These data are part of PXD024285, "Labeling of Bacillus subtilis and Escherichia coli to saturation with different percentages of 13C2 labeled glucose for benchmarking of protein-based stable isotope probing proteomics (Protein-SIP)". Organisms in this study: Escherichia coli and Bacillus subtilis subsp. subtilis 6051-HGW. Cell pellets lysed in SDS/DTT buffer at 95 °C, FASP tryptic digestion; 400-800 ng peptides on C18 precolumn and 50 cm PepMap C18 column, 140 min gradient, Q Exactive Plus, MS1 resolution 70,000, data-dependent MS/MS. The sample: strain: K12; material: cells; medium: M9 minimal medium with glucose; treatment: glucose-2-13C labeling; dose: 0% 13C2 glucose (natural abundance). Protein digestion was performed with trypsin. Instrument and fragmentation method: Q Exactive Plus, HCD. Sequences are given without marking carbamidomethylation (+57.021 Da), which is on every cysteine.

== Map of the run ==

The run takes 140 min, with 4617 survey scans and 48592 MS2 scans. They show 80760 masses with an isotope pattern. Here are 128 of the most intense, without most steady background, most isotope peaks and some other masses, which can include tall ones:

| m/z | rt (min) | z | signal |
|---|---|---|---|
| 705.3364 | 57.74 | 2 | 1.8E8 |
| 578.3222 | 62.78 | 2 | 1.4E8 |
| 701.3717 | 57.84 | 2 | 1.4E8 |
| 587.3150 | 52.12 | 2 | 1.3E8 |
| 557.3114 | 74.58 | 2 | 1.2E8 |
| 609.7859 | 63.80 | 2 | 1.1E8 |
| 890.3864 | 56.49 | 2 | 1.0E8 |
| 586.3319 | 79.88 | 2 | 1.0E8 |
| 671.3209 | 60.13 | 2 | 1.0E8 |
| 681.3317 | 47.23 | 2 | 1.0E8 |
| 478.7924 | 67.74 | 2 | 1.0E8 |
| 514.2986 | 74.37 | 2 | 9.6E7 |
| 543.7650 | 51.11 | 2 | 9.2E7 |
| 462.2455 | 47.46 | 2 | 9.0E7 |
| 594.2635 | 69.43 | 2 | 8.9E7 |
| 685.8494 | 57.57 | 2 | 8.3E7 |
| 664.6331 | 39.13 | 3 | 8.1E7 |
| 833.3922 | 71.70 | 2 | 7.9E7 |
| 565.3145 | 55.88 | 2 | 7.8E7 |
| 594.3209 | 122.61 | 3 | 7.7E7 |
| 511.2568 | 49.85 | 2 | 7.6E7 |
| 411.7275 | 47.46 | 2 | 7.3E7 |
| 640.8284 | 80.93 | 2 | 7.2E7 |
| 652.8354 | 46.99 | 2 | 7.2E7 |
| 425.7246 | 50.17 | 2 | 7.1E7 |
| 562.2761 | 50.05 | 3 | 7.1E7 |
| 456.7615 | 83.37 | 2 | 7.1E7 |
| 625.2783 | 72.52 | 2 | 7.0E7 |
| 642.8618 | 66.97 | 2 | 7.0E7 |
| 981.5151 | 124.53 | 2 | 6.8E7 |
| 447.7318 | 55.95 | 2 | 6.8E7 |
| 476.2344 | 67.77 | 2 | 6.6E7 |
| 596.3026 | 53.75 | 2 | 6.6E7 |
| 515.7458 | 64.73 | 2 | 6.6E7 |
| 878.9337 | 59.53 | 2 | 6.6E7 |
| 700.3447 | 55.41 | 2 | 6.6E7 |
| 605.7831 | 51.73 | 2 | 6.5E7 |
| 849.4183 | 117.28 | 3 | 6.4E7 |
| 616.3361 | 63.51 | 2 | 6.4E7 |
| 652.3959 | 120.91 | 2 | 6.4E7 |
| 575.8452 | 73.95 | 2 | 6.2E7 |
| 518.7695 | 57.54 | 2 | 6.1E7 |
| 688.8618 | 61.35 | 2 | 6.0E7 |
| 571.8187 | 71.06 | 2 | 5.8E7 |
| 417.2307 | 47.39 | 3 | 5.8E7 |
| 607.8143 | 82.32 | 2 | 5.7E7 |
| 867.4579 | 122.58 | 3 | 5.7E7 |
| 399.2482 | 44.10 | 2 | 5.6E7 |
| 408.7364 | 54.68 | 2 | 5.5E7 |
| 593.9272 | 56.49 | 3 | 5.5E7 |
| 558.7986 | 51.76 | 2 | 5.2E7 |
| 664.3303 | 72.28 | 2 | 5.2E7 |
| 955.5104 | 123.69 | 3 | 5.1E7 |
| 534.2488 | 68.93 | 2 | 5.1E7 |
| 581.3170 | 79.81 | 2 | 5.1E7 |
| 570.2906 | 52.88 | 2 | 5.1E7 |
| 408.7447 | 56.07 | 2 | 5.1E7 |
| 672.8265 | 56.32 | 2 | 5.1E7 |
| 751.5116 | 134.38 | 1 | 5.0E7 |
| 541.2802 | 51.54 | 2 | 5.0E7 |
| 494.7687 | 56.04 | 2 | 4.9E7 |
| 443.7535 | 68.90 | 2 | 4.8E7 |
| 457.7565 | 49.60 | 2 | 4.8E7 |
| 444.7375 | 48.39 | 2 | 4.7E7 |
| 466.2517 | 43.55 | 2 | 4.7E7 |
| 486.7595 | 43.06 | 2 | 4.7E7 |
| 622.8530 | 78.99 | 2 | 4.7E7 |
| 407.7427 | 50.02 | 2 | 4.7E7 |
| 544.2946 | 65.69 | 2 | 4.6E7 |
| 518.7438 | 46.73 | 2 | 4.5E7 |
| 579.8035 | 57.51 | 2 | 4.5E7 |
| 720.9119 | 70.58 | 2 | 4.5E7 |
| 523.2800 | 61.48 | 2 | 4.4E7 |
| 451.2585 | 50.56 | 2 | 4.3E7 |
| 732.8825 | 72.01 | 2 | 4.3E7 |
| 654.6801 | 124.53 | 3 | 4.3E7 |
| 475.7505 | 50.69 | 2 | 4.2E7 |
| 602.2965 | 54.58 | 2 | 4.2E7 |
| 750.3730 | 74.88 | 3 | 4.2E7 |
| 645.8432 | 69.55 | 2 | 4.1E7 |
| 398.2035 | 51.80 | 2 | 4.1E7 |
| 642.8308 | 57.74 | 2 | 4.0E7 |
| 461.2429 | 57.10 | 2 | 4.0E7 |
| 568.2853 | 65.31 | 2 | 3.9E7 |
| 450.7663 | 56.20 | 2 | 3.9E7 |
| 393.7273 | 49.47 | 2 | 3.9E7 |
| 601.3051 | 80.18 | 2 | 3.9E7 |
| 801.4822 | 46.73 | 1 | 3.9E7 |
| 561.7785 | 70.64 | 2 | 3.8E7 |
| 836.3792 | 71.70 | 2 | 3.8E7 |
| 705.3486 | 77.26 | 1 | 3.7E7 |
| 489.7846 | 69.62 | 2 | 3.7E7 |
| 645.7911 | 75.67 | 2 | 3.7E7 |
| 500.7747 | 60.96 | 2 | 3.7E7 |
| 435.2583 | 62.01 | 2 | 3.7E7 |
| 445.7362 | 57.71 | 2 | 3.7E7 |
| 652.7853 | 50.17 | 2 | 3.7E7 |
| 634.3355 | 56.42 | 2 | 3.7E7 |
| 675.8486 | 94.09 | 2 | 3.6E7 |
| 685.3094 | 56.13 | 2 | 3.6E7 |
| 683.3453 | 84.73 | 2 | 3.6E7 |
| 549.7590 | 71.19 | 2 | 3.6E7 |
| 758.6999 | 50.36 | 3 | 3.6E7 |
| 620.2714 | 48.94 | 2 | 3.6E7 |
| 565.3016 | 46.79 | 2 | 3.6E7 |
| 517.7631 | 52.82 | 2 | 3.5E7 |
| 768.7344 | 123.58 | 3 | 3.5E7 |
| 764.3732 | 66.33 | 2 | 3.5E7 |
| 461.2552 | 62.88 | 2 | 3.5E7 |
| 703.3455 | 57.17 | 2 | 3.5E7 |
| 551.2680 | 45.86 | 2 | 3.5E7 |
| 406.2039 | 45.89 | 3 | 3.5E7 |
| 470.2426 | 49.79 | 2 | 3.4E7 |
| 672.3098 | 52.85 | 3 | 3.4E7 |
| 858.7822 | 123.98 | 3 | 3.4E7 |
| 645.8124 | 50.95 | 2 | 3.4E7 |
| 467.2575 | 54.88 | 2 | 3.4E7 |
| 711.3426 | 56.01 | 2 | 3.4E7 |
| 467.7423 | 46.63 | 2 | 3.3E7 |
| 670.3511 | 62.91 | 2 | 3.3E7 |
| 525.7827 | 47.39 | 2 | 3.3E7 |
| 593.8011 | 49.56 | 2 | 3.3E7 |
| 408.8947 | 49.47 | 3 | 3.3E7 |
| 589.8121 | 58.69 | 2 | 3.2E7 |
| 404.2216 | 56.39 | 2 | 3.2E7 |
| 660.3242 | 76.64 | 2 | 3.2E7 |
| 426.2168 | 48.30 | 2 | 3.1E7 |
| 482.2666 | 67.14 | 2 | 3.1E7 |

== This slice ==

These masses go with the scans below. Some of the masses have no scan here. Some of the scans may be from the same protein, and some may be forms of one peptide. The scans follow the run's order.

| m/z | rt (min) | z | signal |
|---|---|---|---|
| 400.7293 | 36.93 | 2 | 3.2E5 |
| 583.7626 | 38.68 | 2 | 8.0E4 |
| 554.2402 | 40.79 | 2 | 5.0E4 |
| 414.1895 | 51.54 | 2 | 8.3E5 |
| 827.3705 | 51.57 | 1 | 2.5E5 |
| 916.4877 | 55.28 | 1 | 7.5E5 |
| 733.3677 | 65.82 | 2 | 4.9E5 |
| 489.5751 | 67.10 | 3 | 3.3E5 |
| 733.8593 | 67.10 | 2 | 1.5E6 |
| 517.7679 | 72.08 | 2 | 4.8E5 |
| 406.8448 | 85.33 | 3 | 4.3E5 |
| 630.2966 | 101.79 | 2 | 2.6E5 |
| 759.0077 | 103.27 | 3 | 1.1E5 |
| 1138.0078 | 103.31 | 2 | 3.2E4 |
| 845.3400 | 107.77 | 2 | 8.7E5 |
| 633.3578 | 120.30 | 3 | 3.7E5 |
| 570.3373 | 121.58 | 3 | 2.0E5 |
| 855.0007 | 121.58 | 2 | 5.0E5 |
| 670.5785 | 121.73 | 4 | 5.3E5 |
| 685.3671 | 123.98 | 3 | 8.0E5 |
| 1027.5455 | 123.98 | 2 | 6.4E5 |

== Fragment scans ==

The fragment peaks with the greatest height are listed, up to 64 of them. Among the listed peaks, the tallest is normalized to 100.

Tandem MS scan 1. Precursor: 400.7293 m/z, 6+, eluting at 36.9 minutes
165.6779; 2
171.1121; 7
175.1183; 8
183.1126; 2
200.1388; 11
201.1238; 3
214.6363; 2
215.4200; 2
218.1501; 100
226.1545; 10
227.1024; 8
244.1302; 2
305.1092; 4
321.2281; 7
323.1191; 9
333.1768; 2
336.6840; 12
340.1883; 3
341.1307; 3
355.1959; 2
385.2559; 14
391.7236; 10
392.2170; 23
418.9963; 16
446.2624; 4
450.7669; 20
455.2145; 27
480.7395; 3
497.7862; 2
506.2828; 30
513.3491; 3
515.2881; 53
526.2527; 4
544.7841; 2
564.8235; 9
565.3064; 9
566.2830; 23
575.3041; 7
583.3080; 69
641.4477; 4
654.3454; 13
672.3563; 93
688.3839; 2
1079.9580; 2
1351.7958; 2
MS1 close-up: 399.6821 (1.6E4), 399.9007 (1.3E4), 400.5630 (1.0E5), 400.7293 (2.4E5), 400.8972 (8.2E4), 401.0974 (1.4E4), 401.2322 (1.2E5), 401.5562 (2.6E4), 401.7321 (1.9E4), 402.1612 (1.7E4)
Peak labels: none made
Call: none found

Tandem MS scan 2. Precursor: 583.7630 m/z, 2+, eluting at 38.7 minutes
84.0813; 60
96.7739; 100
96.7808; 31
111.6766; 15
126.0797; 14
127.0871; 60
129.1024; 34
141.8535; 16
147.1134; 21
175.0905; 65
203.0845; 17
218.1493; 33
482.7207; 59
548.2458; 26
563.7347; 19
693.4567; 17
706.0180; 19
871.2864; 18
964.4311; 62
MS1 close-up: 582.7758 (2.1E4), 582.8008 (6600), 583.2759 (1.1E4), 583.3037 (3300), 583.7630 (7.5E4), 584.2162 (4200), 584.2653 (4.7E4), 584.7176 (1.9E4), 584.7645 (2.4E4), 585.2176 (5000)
Peak labels:
- 84.0813: imm(K-NH3)
- 129.1024: y1-H2O
- 147.1134: y1
- 175.0905: a2
- 203.0845: b2
- 482.7207: y9++
- 964.4311: y9
Call: MANLDDAMTGK
Reliability: 0.30
Protein: T7SS effector LXG polymorphic toxin (P5658_02045, A0AC61Z416, Bacillus subtilis), if the peptide is right

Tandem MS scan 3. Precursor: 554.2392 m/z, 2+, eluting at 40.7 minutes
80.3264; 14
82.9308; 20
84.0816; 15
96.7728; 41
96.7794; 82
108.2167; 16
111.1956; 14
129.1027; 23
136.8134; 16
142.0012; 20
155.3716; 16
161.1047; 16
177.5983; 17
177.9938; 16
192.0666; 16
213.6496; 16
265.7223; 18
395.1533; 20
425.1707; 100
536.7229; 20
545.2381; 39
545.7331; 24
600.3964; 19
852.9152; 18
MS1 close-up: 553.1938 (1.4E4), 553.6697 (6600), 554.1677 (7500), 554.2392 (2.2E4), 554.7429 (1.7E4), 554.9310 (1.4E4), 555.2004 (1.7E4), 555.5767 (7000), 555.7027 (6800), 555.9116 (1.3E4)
Peak labels: none made
Call: unknown

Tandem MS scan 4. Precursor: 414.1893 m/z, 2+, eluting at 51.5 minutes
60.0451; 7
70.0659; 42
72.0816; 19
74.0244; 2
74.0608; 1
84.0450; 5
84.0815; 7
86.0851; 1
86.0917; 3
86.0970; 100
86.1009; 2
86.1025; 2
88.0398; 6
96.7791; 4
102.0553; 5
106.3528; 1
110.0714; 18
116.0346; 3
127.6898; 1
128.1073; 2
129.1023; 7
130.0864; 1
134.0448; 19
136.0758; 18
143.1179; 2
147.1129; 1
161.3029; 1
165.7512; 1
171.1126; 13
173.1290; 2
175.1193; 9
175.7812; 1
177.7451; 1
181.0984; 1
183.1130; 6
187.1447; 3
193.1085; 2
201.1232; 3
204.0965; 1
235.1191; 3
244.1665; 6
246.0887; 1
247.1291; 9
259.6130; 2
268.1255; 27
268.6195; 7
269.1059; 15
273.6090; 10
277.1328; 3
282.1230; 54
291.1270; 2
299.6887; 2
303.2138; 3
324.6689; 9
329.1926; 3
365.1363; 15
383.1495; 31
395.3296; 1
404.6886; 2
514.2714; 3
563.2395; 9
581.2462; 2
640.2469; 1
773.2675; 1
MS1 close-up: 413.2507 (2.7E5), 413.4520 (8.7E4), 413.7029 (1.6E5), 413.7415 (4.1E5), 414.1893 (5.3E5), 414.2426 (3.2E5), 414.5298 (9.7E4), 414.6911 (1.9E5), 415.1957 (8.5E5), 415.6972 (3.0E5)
Peak labels:
- 70.0659: imm(P)
- 74.0608: imm(T)
- 86.0970: imm(L/I)
- 88.0398: imm(D)
- 110.0714: imm(H)
- 116.0346: y1-H2O
- 134.0448: y1
- 246.0887: int(MN)
- 247.1291: y2
- 269.1059: b2
- 282.1230: b5-H2O++
- 291.1270: b5++
- 365.1363: b3-H2O
- 383.1495: b3
- 563.2395: b5-H2O
- 581.2462: b5
Call: HMNPTLD
Reliability: 0.90
Protein: Homoserine O-succinyltransferase (metAS, P07623)

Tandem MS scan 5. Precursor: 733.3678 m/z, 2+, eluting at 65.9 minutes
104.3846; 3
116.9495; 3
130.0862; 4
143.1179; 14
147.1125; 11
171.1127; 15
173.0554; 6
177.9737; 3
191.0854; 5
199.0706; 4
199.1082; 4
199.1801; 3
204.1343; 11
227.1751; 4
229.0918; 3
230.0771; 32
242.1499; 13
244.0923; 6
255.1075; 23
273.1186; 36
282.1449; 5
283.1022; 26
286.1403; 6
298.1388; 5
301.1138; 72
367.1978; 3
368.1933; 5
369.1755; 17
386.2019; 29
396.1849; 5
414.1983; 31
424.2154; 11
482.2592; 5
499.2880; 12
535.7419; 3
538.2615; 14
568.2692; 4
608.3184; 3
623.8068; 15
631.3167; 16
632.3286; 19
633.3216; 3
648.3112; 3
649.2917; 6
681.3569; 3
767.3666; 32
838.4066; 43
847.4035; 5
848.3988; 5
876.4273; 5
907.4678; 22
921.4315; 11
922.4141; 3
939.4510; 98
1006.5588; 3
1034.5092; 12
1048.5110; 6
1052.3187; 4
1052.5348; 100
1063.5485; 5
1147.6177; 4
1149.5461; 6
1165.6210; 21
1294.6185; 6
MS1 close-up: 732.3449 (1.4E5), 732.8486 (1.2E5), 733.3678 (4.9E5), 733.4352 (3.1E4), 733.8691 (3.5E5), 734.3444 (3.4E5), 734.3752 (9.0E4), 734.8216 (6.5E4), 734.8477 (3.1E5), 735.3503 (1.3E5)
Peak labels:
- 130.0862: y1-NH3
- 147.1125: y1
- 173.0554: b2
- 199.1801: int(IL-CO)
- 204.1343: y2
- 227.1751: int(IL)
- 230.0771: b3
- 242.1499: int(GAI)
- 244.0923: int(DGA)
- 273.1186: a4
- 283.1022: b4-H2O
- 301.1138: b4
- 367.1978: y3
- 386.2019: a5
- 396.1849: b5-H2O
- 414.1983: b5
- 424.2154: y4
- 538.2615: y5
- 649.2917: y6-NH3
- 681.3569: b8-H2O
- 767.3666: y7
- 838.4066: y8
- 939.4510: y9
- 1052.5348: y10
- 1147.6177: y11-H2O
- 1165.6210: y11
Call: GDGAILTATQNGYGK
Reliability: 0.99
Protein: DNA gyrase subunit A (gyrA, P0AES4)

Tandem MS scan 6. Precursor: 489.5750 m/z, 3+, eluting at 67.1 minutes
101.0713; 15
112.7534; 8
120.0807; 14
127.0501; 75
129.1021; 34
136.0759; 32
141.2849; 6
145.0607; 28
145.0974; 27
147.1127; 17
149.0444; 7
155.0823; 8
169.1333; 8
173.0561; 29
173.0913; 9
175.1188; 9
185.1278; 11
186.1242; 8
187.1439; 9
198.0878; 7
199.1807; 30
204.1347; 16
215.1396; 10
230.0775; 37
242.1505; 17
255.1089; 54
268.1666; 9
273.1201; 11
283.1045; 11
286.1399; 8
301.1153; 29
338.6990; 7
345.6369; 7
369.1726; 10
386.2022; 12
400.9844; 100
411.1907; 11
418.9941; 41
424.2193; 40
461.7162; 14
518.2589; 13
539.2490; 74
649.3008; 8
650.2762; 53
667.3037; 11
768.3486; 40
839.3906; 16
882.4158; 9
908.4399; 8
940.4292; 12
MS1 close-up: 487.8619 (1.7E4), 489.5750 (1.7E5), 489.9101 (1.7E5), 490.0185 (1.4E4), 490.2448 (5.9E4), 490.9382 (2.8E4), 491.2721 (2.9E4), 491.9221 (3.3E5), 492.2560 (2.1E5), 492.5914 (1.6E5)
Compared with scan 5, this peptide measures about 0.98 Da heavier. Shared peaks include that scan's b2, b3, b4, y1, y2 and y4. Shifted by that mass: scan 5's y5 to 539.2490, y7 to 768.3486, y8 to 839.3906, y9 to 940.4292.
Peak labels:
- 101.0713: imm(Q)
- 129.1021: y1-H2O
- 136.0759: imm(Y)
- 145.0607: a2
- 145.0974: int(TA-CO)
- 147.1127: y1
- 155.0823: int(TA-H2O)
- 173.0561: b2
- 173.0913: int(TA)
- 185.1278: int(AI)
- 186.1242: y2-H2O
- 187.1439: int(LT-CO)
- 204.1347: y2
- 215.1396: int(LT)
- 230.0775: b3
- 242.1505: int(GAI)
- 273.1201: a4
- 283.1045: b4-H2O
- 301.1153: b4
- 411.1907: y8-H2O++
- 424.2193: y4
- 461.7162: y9-H2O++
- 518.2589: y10-H2O++
- 539.2490: y5
- 650.2762: y6-NH3
- 667.3037: y6
- 768.3486: y7
- 839.3906: y8
- 940.4292: y9
Call: GDGAILTATQN[Deamidated]GYGK
Reliability: 0.99
Protein: DNA gyrase subunit A (gyrA, P0AES4)

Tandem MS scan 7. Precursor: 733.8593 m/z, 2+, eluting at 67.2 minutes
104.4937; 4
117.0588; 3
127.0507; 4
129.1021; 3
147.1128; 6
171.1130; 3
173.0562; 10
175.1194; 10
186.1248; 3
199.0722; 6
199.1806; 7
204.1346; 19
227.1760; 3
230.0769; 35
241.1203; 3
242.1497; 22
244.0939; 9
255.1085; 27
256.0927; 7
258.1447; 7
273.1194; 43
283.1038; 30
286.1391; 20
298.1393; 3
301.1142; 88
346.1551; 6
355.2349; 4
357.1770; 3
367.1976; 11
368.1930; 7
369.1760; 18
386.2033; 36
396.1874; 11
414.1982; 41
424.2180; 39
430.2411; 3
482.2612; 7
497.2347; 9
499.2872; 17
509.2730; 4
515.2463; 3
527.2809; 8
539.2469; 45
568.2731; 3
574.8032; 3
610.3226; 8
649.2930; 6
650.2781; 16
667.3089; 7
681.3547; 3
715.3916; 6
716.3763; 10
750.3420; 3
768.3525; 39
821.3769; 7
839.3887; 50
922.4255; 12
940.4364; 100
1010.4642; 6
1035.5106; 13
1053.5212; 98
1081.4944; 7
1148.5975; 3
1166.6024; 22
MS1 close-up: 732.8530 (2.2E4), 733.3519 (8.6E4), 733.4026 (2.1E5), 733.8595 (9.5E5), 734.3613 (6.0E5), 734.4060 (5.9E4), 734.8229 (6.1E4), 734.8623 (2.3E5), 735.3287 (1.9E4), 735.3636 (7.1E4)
The same neutral mass as scan 6, at another charge and at about the same time. Recurring here: that scan's y1, y2, y4, y5, y6, y7, y8 and y9.
Peak labels:
- 129.1021: y1-H2O
- 147.1128: y1
- 173.0562: b2
- 186.1248: y2-H2O
- 199.1806: int(IL-CO)
- 204.1346: y2
- 227.1760: int(IL)
- 230.0769: b3
- 242.1497: int(GAI)
- 244.0939: int(QN[Deamidated])
- 273.1194: a4
- 283.1038: b4-H2O
- 301.1142: b4
- 355.2349: int(GAIL)
- 357.1770: int(DGAI)
- 367.1976: y3
- 386.2033: a5
- 396.1874: b5-H2O
- 414.1982: b5
- 424.2180: y4
- 499.2872: a6
- 509.2730: b6-H2O
- 527.2809: b6
- 539.2469: y5
- 574.8032: y11-H2O++
- 610.3226: b7-H2O
- 650.2781: y6-NH3
- 667.3089: y6
- 681.3547: b8-H2O
- 750.3420: y7-H2O
- 768.3525: y7
- 821.3769: y8-H2O
- 839.3887: y8
- 922.4255: y9-H2O
- 940.4364: y9
- 1035.5106: y10-H2O
- 1053.5212: y10
- 1148.5975: y11-H2O
- 1166.6024: y11
Call: GDGAILTATQN[Deamidated]GYGK
Reliability: 0.99
Protein: DNA gyrase subunit A (gyrA, P0AES4)

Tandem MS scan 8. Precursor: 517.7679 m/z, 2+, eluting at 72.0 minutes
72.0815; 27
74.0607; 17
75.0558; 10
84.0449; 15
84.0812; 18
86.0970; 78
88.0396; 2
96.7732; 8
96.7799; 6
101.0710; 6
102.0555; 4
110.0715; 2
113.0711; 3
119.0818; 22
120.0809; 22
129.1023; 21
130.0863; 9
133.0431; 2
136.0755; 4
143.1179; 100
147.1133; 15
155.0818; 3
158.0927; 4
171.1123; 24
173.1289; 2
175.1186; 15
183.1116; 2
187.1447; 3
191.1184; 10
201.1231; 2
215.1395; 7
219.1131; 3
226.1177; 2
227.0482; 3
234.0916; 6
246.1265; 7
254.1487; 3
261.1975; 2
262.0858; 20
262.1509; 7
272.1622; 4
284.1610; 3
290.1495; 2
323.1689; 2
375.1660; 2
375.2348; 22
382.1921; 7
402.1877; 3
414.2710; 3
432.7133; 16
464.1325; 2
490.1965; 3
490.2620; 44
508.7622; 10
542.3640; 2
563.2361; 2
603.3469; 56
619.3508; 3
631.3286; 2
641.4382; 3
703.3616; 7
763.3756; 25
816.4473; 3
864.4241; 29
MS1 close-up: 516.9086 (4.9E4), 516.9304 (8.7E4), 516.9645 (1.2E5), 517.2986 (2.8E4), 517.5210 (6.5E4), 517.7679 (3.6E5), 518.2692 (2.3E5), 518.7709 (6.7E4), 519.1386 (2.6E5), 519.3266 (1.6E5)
Peak labels:
- 74.0607: imm(T)
- 86.0970: imm(L/I)
- 88.0396: imm(D)
- 133.0431: imm(C(cam))
- 143.1179: a2
- 158.0927: y1-NH3
- 171.1123: b2
- 173.1289: int(LS-CO)
- 175.1186: y1
- 183.1116: int(LS-H2O)
- 187.1447: int(IT-CO)
- 201.1231: int(LS)
- 215.1395: int(IT)
- 234.0916: int(TC-CO)
- 254.1487: b3-H2O
- 262.0858: int(TC)
- 262.1509: y2
- 272.1622: b3
- 375.2348: y3
- 382.1921: y6++
- 432.7133: y7++
- 490.1965: int(TCID)
- 490.2620: y4
- 508.7622: precursor-H2O++
- 603.3469: y5
- 763.3756: y6
- 864.4241: y7
Call: GITCIDLSR
Reliability: 0.99
Protein: Intermembrane phospholipid transport system binding protein MlaB (mlaB, P64602)

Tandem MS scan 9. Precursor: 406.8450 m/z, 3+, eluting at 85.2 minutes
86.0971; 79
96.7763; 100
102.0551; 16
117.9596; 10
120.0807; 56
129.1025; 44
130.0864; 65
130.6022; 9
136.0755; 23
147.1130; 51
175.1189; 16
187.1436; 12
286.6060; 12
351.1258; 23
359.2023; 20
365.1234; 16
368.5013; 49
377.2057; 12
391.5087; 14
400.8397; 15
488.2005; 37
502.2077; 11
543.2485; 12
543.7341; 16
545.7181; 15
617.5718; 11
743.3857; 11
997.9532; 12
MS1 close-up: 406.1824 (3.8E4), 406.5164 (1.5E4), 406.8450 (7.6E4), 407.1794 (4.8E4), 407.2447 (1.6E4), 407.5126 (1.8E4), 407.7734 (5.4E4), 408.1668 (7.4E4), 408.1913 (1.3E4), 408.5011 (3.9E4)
Peak labels: none made
Call: no confident match

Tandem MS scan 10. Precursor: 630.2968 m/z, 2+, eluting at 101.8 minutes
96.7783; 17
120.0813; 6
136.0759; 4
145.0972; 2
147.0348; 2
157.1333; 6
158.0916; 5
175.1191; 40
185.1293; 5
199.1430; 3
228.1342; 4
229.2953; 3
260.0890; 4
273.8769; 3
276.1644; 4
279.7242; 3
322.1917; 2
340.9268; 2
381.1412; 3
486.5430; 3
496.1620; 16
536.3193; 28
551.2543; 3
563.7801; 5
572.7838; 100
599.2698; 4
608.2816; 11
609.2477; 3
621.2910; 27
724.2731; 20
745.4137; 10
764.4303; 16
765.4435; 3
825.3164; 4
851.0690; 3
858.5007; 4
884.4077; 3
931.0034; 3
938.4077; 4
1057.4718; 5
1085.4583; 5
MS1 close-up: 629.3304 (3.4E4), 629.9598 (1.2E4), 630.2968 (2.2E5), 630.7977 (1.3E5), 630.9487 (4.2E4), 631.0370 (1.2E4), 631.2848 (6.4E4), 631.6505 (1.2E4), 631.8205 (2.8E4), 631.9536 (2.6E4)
Peak labels: none made
Call: unassigned

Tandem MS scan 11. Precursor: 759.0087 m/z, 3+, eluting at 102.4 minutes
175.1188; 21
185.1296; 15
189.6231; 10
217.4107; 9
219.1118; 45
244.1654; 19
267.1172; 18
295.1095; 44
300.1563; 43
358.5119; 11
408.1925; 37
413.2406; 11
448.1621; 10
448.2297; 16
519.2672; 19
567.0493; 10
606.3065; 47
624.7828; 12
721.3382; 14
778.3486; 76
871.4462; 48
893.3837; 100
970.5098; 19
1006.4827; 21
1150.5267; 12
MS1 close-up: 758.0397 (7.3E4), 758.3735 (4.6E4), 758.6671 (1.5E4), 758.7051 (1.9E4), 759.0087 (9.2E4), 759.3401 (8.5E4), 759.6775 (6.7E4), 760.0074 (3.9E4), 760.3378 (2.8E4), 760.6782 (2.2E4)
Peak labels:
- 175.1188: y1
- 267.1172: a2
- 295.1095: b2
- 408.1925: b3
- 448.2297: y4
- 519.2672: y5
- 606.3065: y6
- 721.3382: y7
- 778.3486: y8
- 893.3837: y9
- 1150.5267: y12
Call: YMLVDGQGNFGSIDGDSAAAMR
Reliability: 0.90
Protein: DNA gyrase subunit A (gyrA, P0AES4)

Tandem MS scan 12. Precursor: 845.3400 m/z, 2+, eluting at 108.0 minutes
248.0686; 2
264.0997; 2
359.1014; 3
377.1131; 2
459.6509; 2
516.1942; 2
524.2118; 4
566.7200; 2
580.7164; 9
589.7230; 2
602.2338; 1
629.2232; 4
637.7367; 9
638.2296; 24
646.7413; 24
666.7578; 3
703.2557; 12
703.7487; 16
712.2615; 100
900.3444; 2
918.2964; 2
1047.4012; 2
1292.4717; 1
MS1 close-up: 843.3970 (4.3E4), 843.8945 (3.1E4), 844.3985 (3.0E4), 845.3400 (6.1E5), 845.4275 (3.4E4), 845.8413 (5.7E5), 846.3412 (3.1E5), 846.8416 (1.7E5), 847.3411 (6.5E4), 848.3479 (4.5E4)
Peak labels: none made
Call: unknown

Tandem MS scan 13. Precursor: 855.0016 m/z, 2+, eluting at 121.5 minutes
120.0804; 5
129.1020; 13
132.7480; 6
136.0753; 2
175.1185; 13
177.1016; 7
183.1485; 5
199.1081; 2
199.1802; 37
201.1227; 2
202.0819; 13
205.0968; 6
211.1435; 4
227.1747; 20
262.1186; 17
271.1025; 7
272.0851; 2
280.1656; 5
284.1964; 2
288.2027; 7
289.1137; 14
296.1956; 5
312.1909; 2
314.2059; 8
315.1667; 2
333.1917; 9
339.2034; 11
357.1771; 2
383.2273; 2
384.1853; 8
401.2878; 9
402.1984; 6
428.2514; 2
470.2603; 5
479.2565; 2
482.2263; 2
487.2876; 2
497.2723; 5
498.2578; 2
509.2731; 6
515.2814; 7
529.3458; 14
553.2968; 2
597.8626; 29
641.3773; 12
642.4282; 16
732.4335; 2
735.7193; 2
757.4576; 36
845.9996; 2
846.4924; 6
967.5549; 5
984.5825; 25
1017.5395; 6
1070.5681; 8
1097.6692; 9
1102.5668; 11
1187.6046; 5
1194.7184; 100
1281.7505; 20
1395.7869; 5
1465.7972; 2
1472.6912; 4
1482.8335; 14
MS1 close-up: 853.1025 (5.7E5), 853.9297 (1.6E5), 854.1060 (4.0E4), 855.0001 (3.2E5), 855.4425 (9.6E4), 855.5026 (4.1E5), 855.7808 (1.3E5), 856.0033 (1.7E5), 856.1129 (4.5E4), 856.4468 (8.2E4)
Peak labels:
- 175.1185: y1
- 183.1485: int(PL-CO)
- 199.1802: a2
- 201.1227: int(LS)
- 202.0819: int(SN)
- 211.1435: int(PL)
- 227.1747: b2
- 271.1025: int(SNS-H2O)
- 288.2027: y2
- 289.1137: int(SNS)
- 296.1956: b3-H2O
- 314.2059: b3
- 315.1667: int(LSN)
- 339.2034: int(PLQ)
- 357.1771: int(DIQ)
- 401.2878: y3
- 402.1984: int(LSNS)
- 428.2514: b4
- 470.2603: int(DIQL)
- 487.2876: a5
- 497.2723: b5-H2O
- 498.2578: b5-NH3
- 515.2814: b5
- 529.3458: y4
- 553.2968: int(PLQVD)
- 597.8626: y10++
- 641.3773: y11++
- 642.4282: y5
- 757.4576: y6
- 845.9996: precursor-H2O++
- 846.4924: precursor-NH3++
- 967.5549: y8-NH3
- 984.5825: y8
- 1097.6692: y9
- 1194.7184: y10
- 1281.7505: y11
- 1395.7869: y12
- 1465.7972: y13-NH3
- 1482.8335: y13
Call: LLSNSPLQVDIQLLR
Reliability: 0.99
Protein: Homoserine O-succinyltransferase (metAS, P07623)

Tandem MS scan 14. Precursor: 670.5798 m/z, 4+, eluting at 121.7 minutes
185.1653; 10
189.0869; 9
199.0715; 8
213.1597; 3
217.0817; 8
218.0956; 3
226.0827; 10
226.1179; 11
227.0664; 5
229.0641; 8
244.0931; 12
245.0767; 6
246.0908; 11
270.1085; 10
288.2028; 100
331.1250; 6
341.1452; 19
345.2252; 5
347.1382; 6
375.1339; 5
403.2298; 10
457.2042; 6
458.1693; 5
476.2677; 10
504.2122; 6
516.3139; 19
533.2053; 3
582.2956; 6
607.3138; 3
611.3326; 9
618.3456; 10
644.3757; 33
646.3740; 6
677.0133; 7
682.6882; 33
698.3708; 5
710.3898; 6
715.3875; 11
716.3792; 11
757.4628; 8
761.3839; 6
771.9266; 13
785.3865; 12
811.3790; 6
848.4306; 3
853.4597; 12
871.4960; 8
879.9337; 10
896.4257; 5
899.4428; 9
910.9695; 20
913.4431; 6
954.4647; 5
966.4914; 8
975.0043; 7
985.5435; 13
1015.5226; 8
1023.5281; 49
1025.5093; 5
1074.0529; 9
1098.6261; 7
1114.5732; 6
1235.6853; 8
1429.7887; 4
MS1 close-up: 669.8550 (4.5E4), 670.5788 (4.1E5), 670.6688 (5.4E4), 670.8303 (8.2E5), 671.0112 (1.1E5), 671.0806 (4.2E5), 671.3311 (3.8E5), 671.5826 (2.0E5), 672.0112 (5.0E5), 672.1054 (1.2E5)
Peak labels:
- 189.0869: int(SE-CO)
- 199.0715: int(SE-H2O)
- 217.0817: int(SE)
- 218.0956: int(NM-CO)
- 226.0827: int(EN-H2O)
- 226.1179: int(PQ)
- 244.0931: int(EN)
- 246.0908: int(NM)
- 270.1085: b3-H2O
- 288.2028: y2
- 331.1250: int(SEN)
- 341.1452: int(PQD)
- 347.1382: int(NMT)
- 375.1339: int(ENM)
- 403.2298: y3
- 504.2122: int(PQDY)
- 516.3139: y4
- 533.2053: b5
- 618.3456: y10++
- 644.3757: y5
- 682.6882: y17+++
- 715.3875: y12++
- 757.4628: y6
- 771.9266: y13++
- 853.4597: y14++
- 871.4960: y7
- 910.9695: y15++
- 966.4914: y16-NH3++
- 975.0043: y16++
- 985.5435: y8
- 1023.5281: y17++
- 1074.0529: y18++
- 1098.6261: y9
- 1235.6853: y10
Call: ASENMTPQDYIGHHLNNLQLDLR
Reliability: 0.99
Protein: ATP synthase subunit a (atpB, P0AB99)

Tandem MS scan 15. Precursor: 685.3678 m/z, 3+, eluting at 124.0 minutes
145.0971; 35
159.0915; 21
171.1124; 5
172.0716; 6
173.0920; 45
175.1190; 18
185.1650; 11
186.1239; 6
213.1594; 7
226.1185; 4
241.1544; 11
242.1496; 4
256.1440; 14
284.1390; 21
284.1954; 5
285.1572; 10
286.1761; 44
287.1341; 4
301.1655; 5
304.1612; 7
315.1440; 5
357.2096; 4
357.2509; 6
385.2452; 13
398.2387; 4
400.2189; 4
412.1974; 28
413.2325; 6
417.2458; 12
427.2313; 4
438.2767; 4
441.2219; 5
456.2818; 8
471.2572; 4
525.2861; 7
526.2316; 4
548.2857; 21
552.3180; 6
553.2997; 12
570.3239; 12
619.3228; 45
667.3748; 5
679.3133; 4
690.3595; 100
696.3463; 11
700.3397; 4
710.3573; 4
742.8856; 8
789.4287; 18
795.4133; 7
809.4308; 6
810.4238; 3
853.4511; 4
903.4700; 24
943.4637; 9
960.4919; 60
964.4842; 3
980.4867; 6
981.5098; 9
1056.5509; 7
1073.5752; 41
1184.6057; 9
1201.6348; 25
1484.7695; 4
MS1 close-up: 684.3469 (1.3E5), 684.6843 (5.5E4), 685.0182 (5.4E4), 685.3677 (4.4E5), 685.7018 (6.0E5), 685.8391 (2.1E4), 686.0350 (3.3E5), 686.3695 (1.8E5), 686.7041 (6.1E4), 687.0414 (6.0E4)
Peak labels:
- 145.0971: a2
- 159.0915: imm(W)
- 171.1124: int(VA)
- 172.0716: int(GN)
- 173.0920: b2
- 175.1190: y1
- 185.1650: int(LV-CO)
- 213.1594: int(LV)
- 242.1496: int(QL)
- 256.1440: int(PW-CO)
- 284.1390: int(PW)
- 284.1954: int(ALV)
- 285.1572: int(VAN)
- 286.1761: b3
- 287.1341: y2-NH3
- 304.1612: y2
- 315.1440: int(WQ)
- 357.2509: a4
- 385.2452: b4
- 398.2387: int(LVAN)
- 400.2189: y3-NH3
- 412.1974: int(PWQ)
- 417.2458: y3
- 456.2818: b5
- 548.2857: y4
- 552.3180: b6-H2O
- 553.2997: b6-NH3
- 570.3239: b6
- 619.3228: y5
- 667.3748: b7
- 690.3595: y6
- 696.3463: int(PWQLGN)
- 742.8856: y13++
- 789.4287: y7
- 853.4511: b8
- 903.4700: y8
- 943.4637: y9-NH3
- 960.4919: y9
- 964.4842: b9-NH3
- 981.5098: b9
- 1056.5509: y10-NH3
- 1073.5752: y10
- 1184.6057: y11-NH3
- 1201.6348: y11
- 1484.7695: y13
Call: TALVANPWQLGNVAAMLER
Reliability: 0.99
Protein: DNA gyrase subunit A (gyrA, P0AES4)

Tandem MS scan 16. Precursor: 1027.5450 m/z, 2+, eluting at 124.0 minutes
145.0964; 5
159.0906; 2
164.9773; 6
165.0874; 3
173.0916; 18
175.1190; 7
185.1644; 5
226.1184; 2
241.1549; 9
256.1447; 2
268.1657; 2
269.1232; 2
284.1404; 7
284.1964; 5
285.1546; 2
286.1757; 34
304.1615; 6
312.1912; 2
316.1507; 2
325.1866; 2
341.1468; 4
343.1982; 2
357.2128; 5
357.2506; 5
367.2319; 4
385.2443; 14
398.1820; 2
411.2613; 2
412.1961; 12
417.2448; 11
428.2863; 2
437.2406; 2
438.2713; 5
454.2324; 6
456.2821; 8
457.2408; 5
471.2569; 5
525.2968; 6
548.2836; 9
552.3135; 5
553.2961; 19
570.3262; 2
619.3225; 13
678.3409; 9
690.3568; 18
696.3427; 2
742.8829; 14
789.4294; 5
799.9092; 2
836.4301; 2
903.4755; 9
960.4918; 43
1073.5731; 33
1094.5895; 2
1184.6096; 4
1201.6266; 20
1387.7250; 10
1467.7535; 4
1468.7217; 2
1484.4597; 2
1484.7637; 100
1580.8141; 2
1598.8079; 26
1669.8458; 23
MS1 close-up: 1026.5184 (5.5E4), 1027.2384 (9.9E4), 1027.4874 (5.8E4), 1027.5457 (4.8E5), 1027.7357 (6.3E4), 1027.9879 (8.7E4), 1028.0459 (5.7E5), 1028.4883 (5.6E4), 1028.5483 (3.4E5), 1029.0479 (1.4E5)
Same neutral mass as scan 15, in a different charge state and at about the same time. Shared peaks include that scan's y6, y7, y8, y9, y10, y11, y13 and y13++.
Peak labels:
- 145.0964: a2
- 159.0906: imm(W)
- 173.0916: b2
- 175.1190: y1
- 256.1447: int(PW-CO)
- 268.1657: b3-H2O
- 284.1404: int(PW)
- 284.1964: int(ALV)
- 285.1546: int(VAN)
- 286.1757: b3
- 304.1615: y2
- 357.2506: a4
- 367.2319: b4-H2O
- 385.2443: b4
- 398.1820: int(NPW)
- 412.1961: int(PWQ)
- 417.2448: y3
- 428.2863: a5
- 438.2713: b5-H2O
- 456.2821: b5
- 548.2836: y4
- 552.3135: b6-H2O
- 553.2961: b6-NH3
- 570.3262: b6
- 619.3225: y5
- 690.3568: y6
- 696.3427: int(PWQLGN)
- 742.8829: y13++
- 789.4294: y7
- 799.9092: y14++
- 836.4301: b8-NH3
- 903.4755: y8
- 960.4918: y9
- 1073.5731: y10
- 1094.5895: b10
- 1184.6096: y11-NH3
- 1201.6266: y11
- 1387.7250: y12
- 1467.7535: y13-NH3
- 1484.7637: y13
- 1580.8141: y14-H2O
- 1598.8079: y14
- 1669.8458: y15
Call: TALVANPWQLGNVAAMLER
Reliability: 0.99
Protein: DNA gyrase subunit A (gyrA, P0AES4)

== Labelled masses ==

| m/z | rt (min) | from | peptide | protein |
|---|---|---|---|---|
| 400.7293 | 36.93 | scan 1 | unknown | - |
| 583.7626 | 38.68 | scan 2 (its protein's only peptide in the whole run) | MANLDDAMTGK (only a guess) | T7SS effector LXG polymorphic toxin (A0AC61Z416), if the peptide is right (rests on one peptide) |
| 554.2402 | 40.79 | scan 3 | unknown | - |
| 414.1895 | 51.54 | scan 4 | HMNPTLD | metAS |
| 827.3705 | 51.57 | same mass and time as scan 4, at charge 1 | HMNPTLD | metAS |
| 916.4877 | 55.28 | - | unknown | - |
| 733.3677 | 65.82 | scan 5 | GDGAILTATQNGYGK | gyrA |
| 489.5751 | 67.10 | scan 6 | GDGAILTATQN[Deamidated]GYGK | gyrA |
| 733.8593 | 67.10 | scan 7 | GDGAILTATQN[Deamidated]GYGK | gyrA |
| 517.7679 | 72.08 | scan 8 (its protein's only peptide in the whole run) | GITCIDLSR | mlaB (rests on one peptide) |
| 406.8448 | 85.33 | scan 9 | unknown | - |
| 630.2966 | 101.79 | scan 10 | unknown | - |
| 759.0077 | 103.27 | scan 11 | YMLVDGQGNFGSIDGDSAAAMR | gyrA |
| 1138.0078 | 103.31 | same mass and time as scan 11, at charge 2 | YMLVDGQGNFGSIDGDSAAAMR | gyrA |
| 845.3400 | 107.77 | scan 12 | unknown | - |
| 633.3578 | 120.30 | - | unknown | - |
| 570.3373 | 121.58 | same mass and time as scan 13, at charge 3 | LLSNSPLQVDIQLLR | metAS |
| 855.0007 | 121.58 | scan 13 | LLSNSPLQVDIQLLR | metAS |
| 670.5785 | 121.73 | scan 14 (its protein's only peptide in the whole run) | ASENMTPQDYIGHHLNNLQLDLR | atpB (rests on one peptide) |
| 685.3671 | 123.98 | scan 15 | TALVANPWQLGNVAAMLER | gyrA |
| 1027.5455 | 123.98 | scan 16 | TALVANPWQLGNVAAMLER | gyrA |

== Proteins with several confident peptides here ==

- Scans 4 and 13: 2 peptides of Homoserine O-succinyltransferase (metAS, P07623). These scans cover residues 57-71 and 303-309 of its 309 residues.
- Scans 5, 6, 7, 11, 15 and 16: 3 peptides of DNA gyrase subunit A (gyrA, P0AES4). These scans cover residues 100-121, 408-426 and 740-754 of its 875 residues.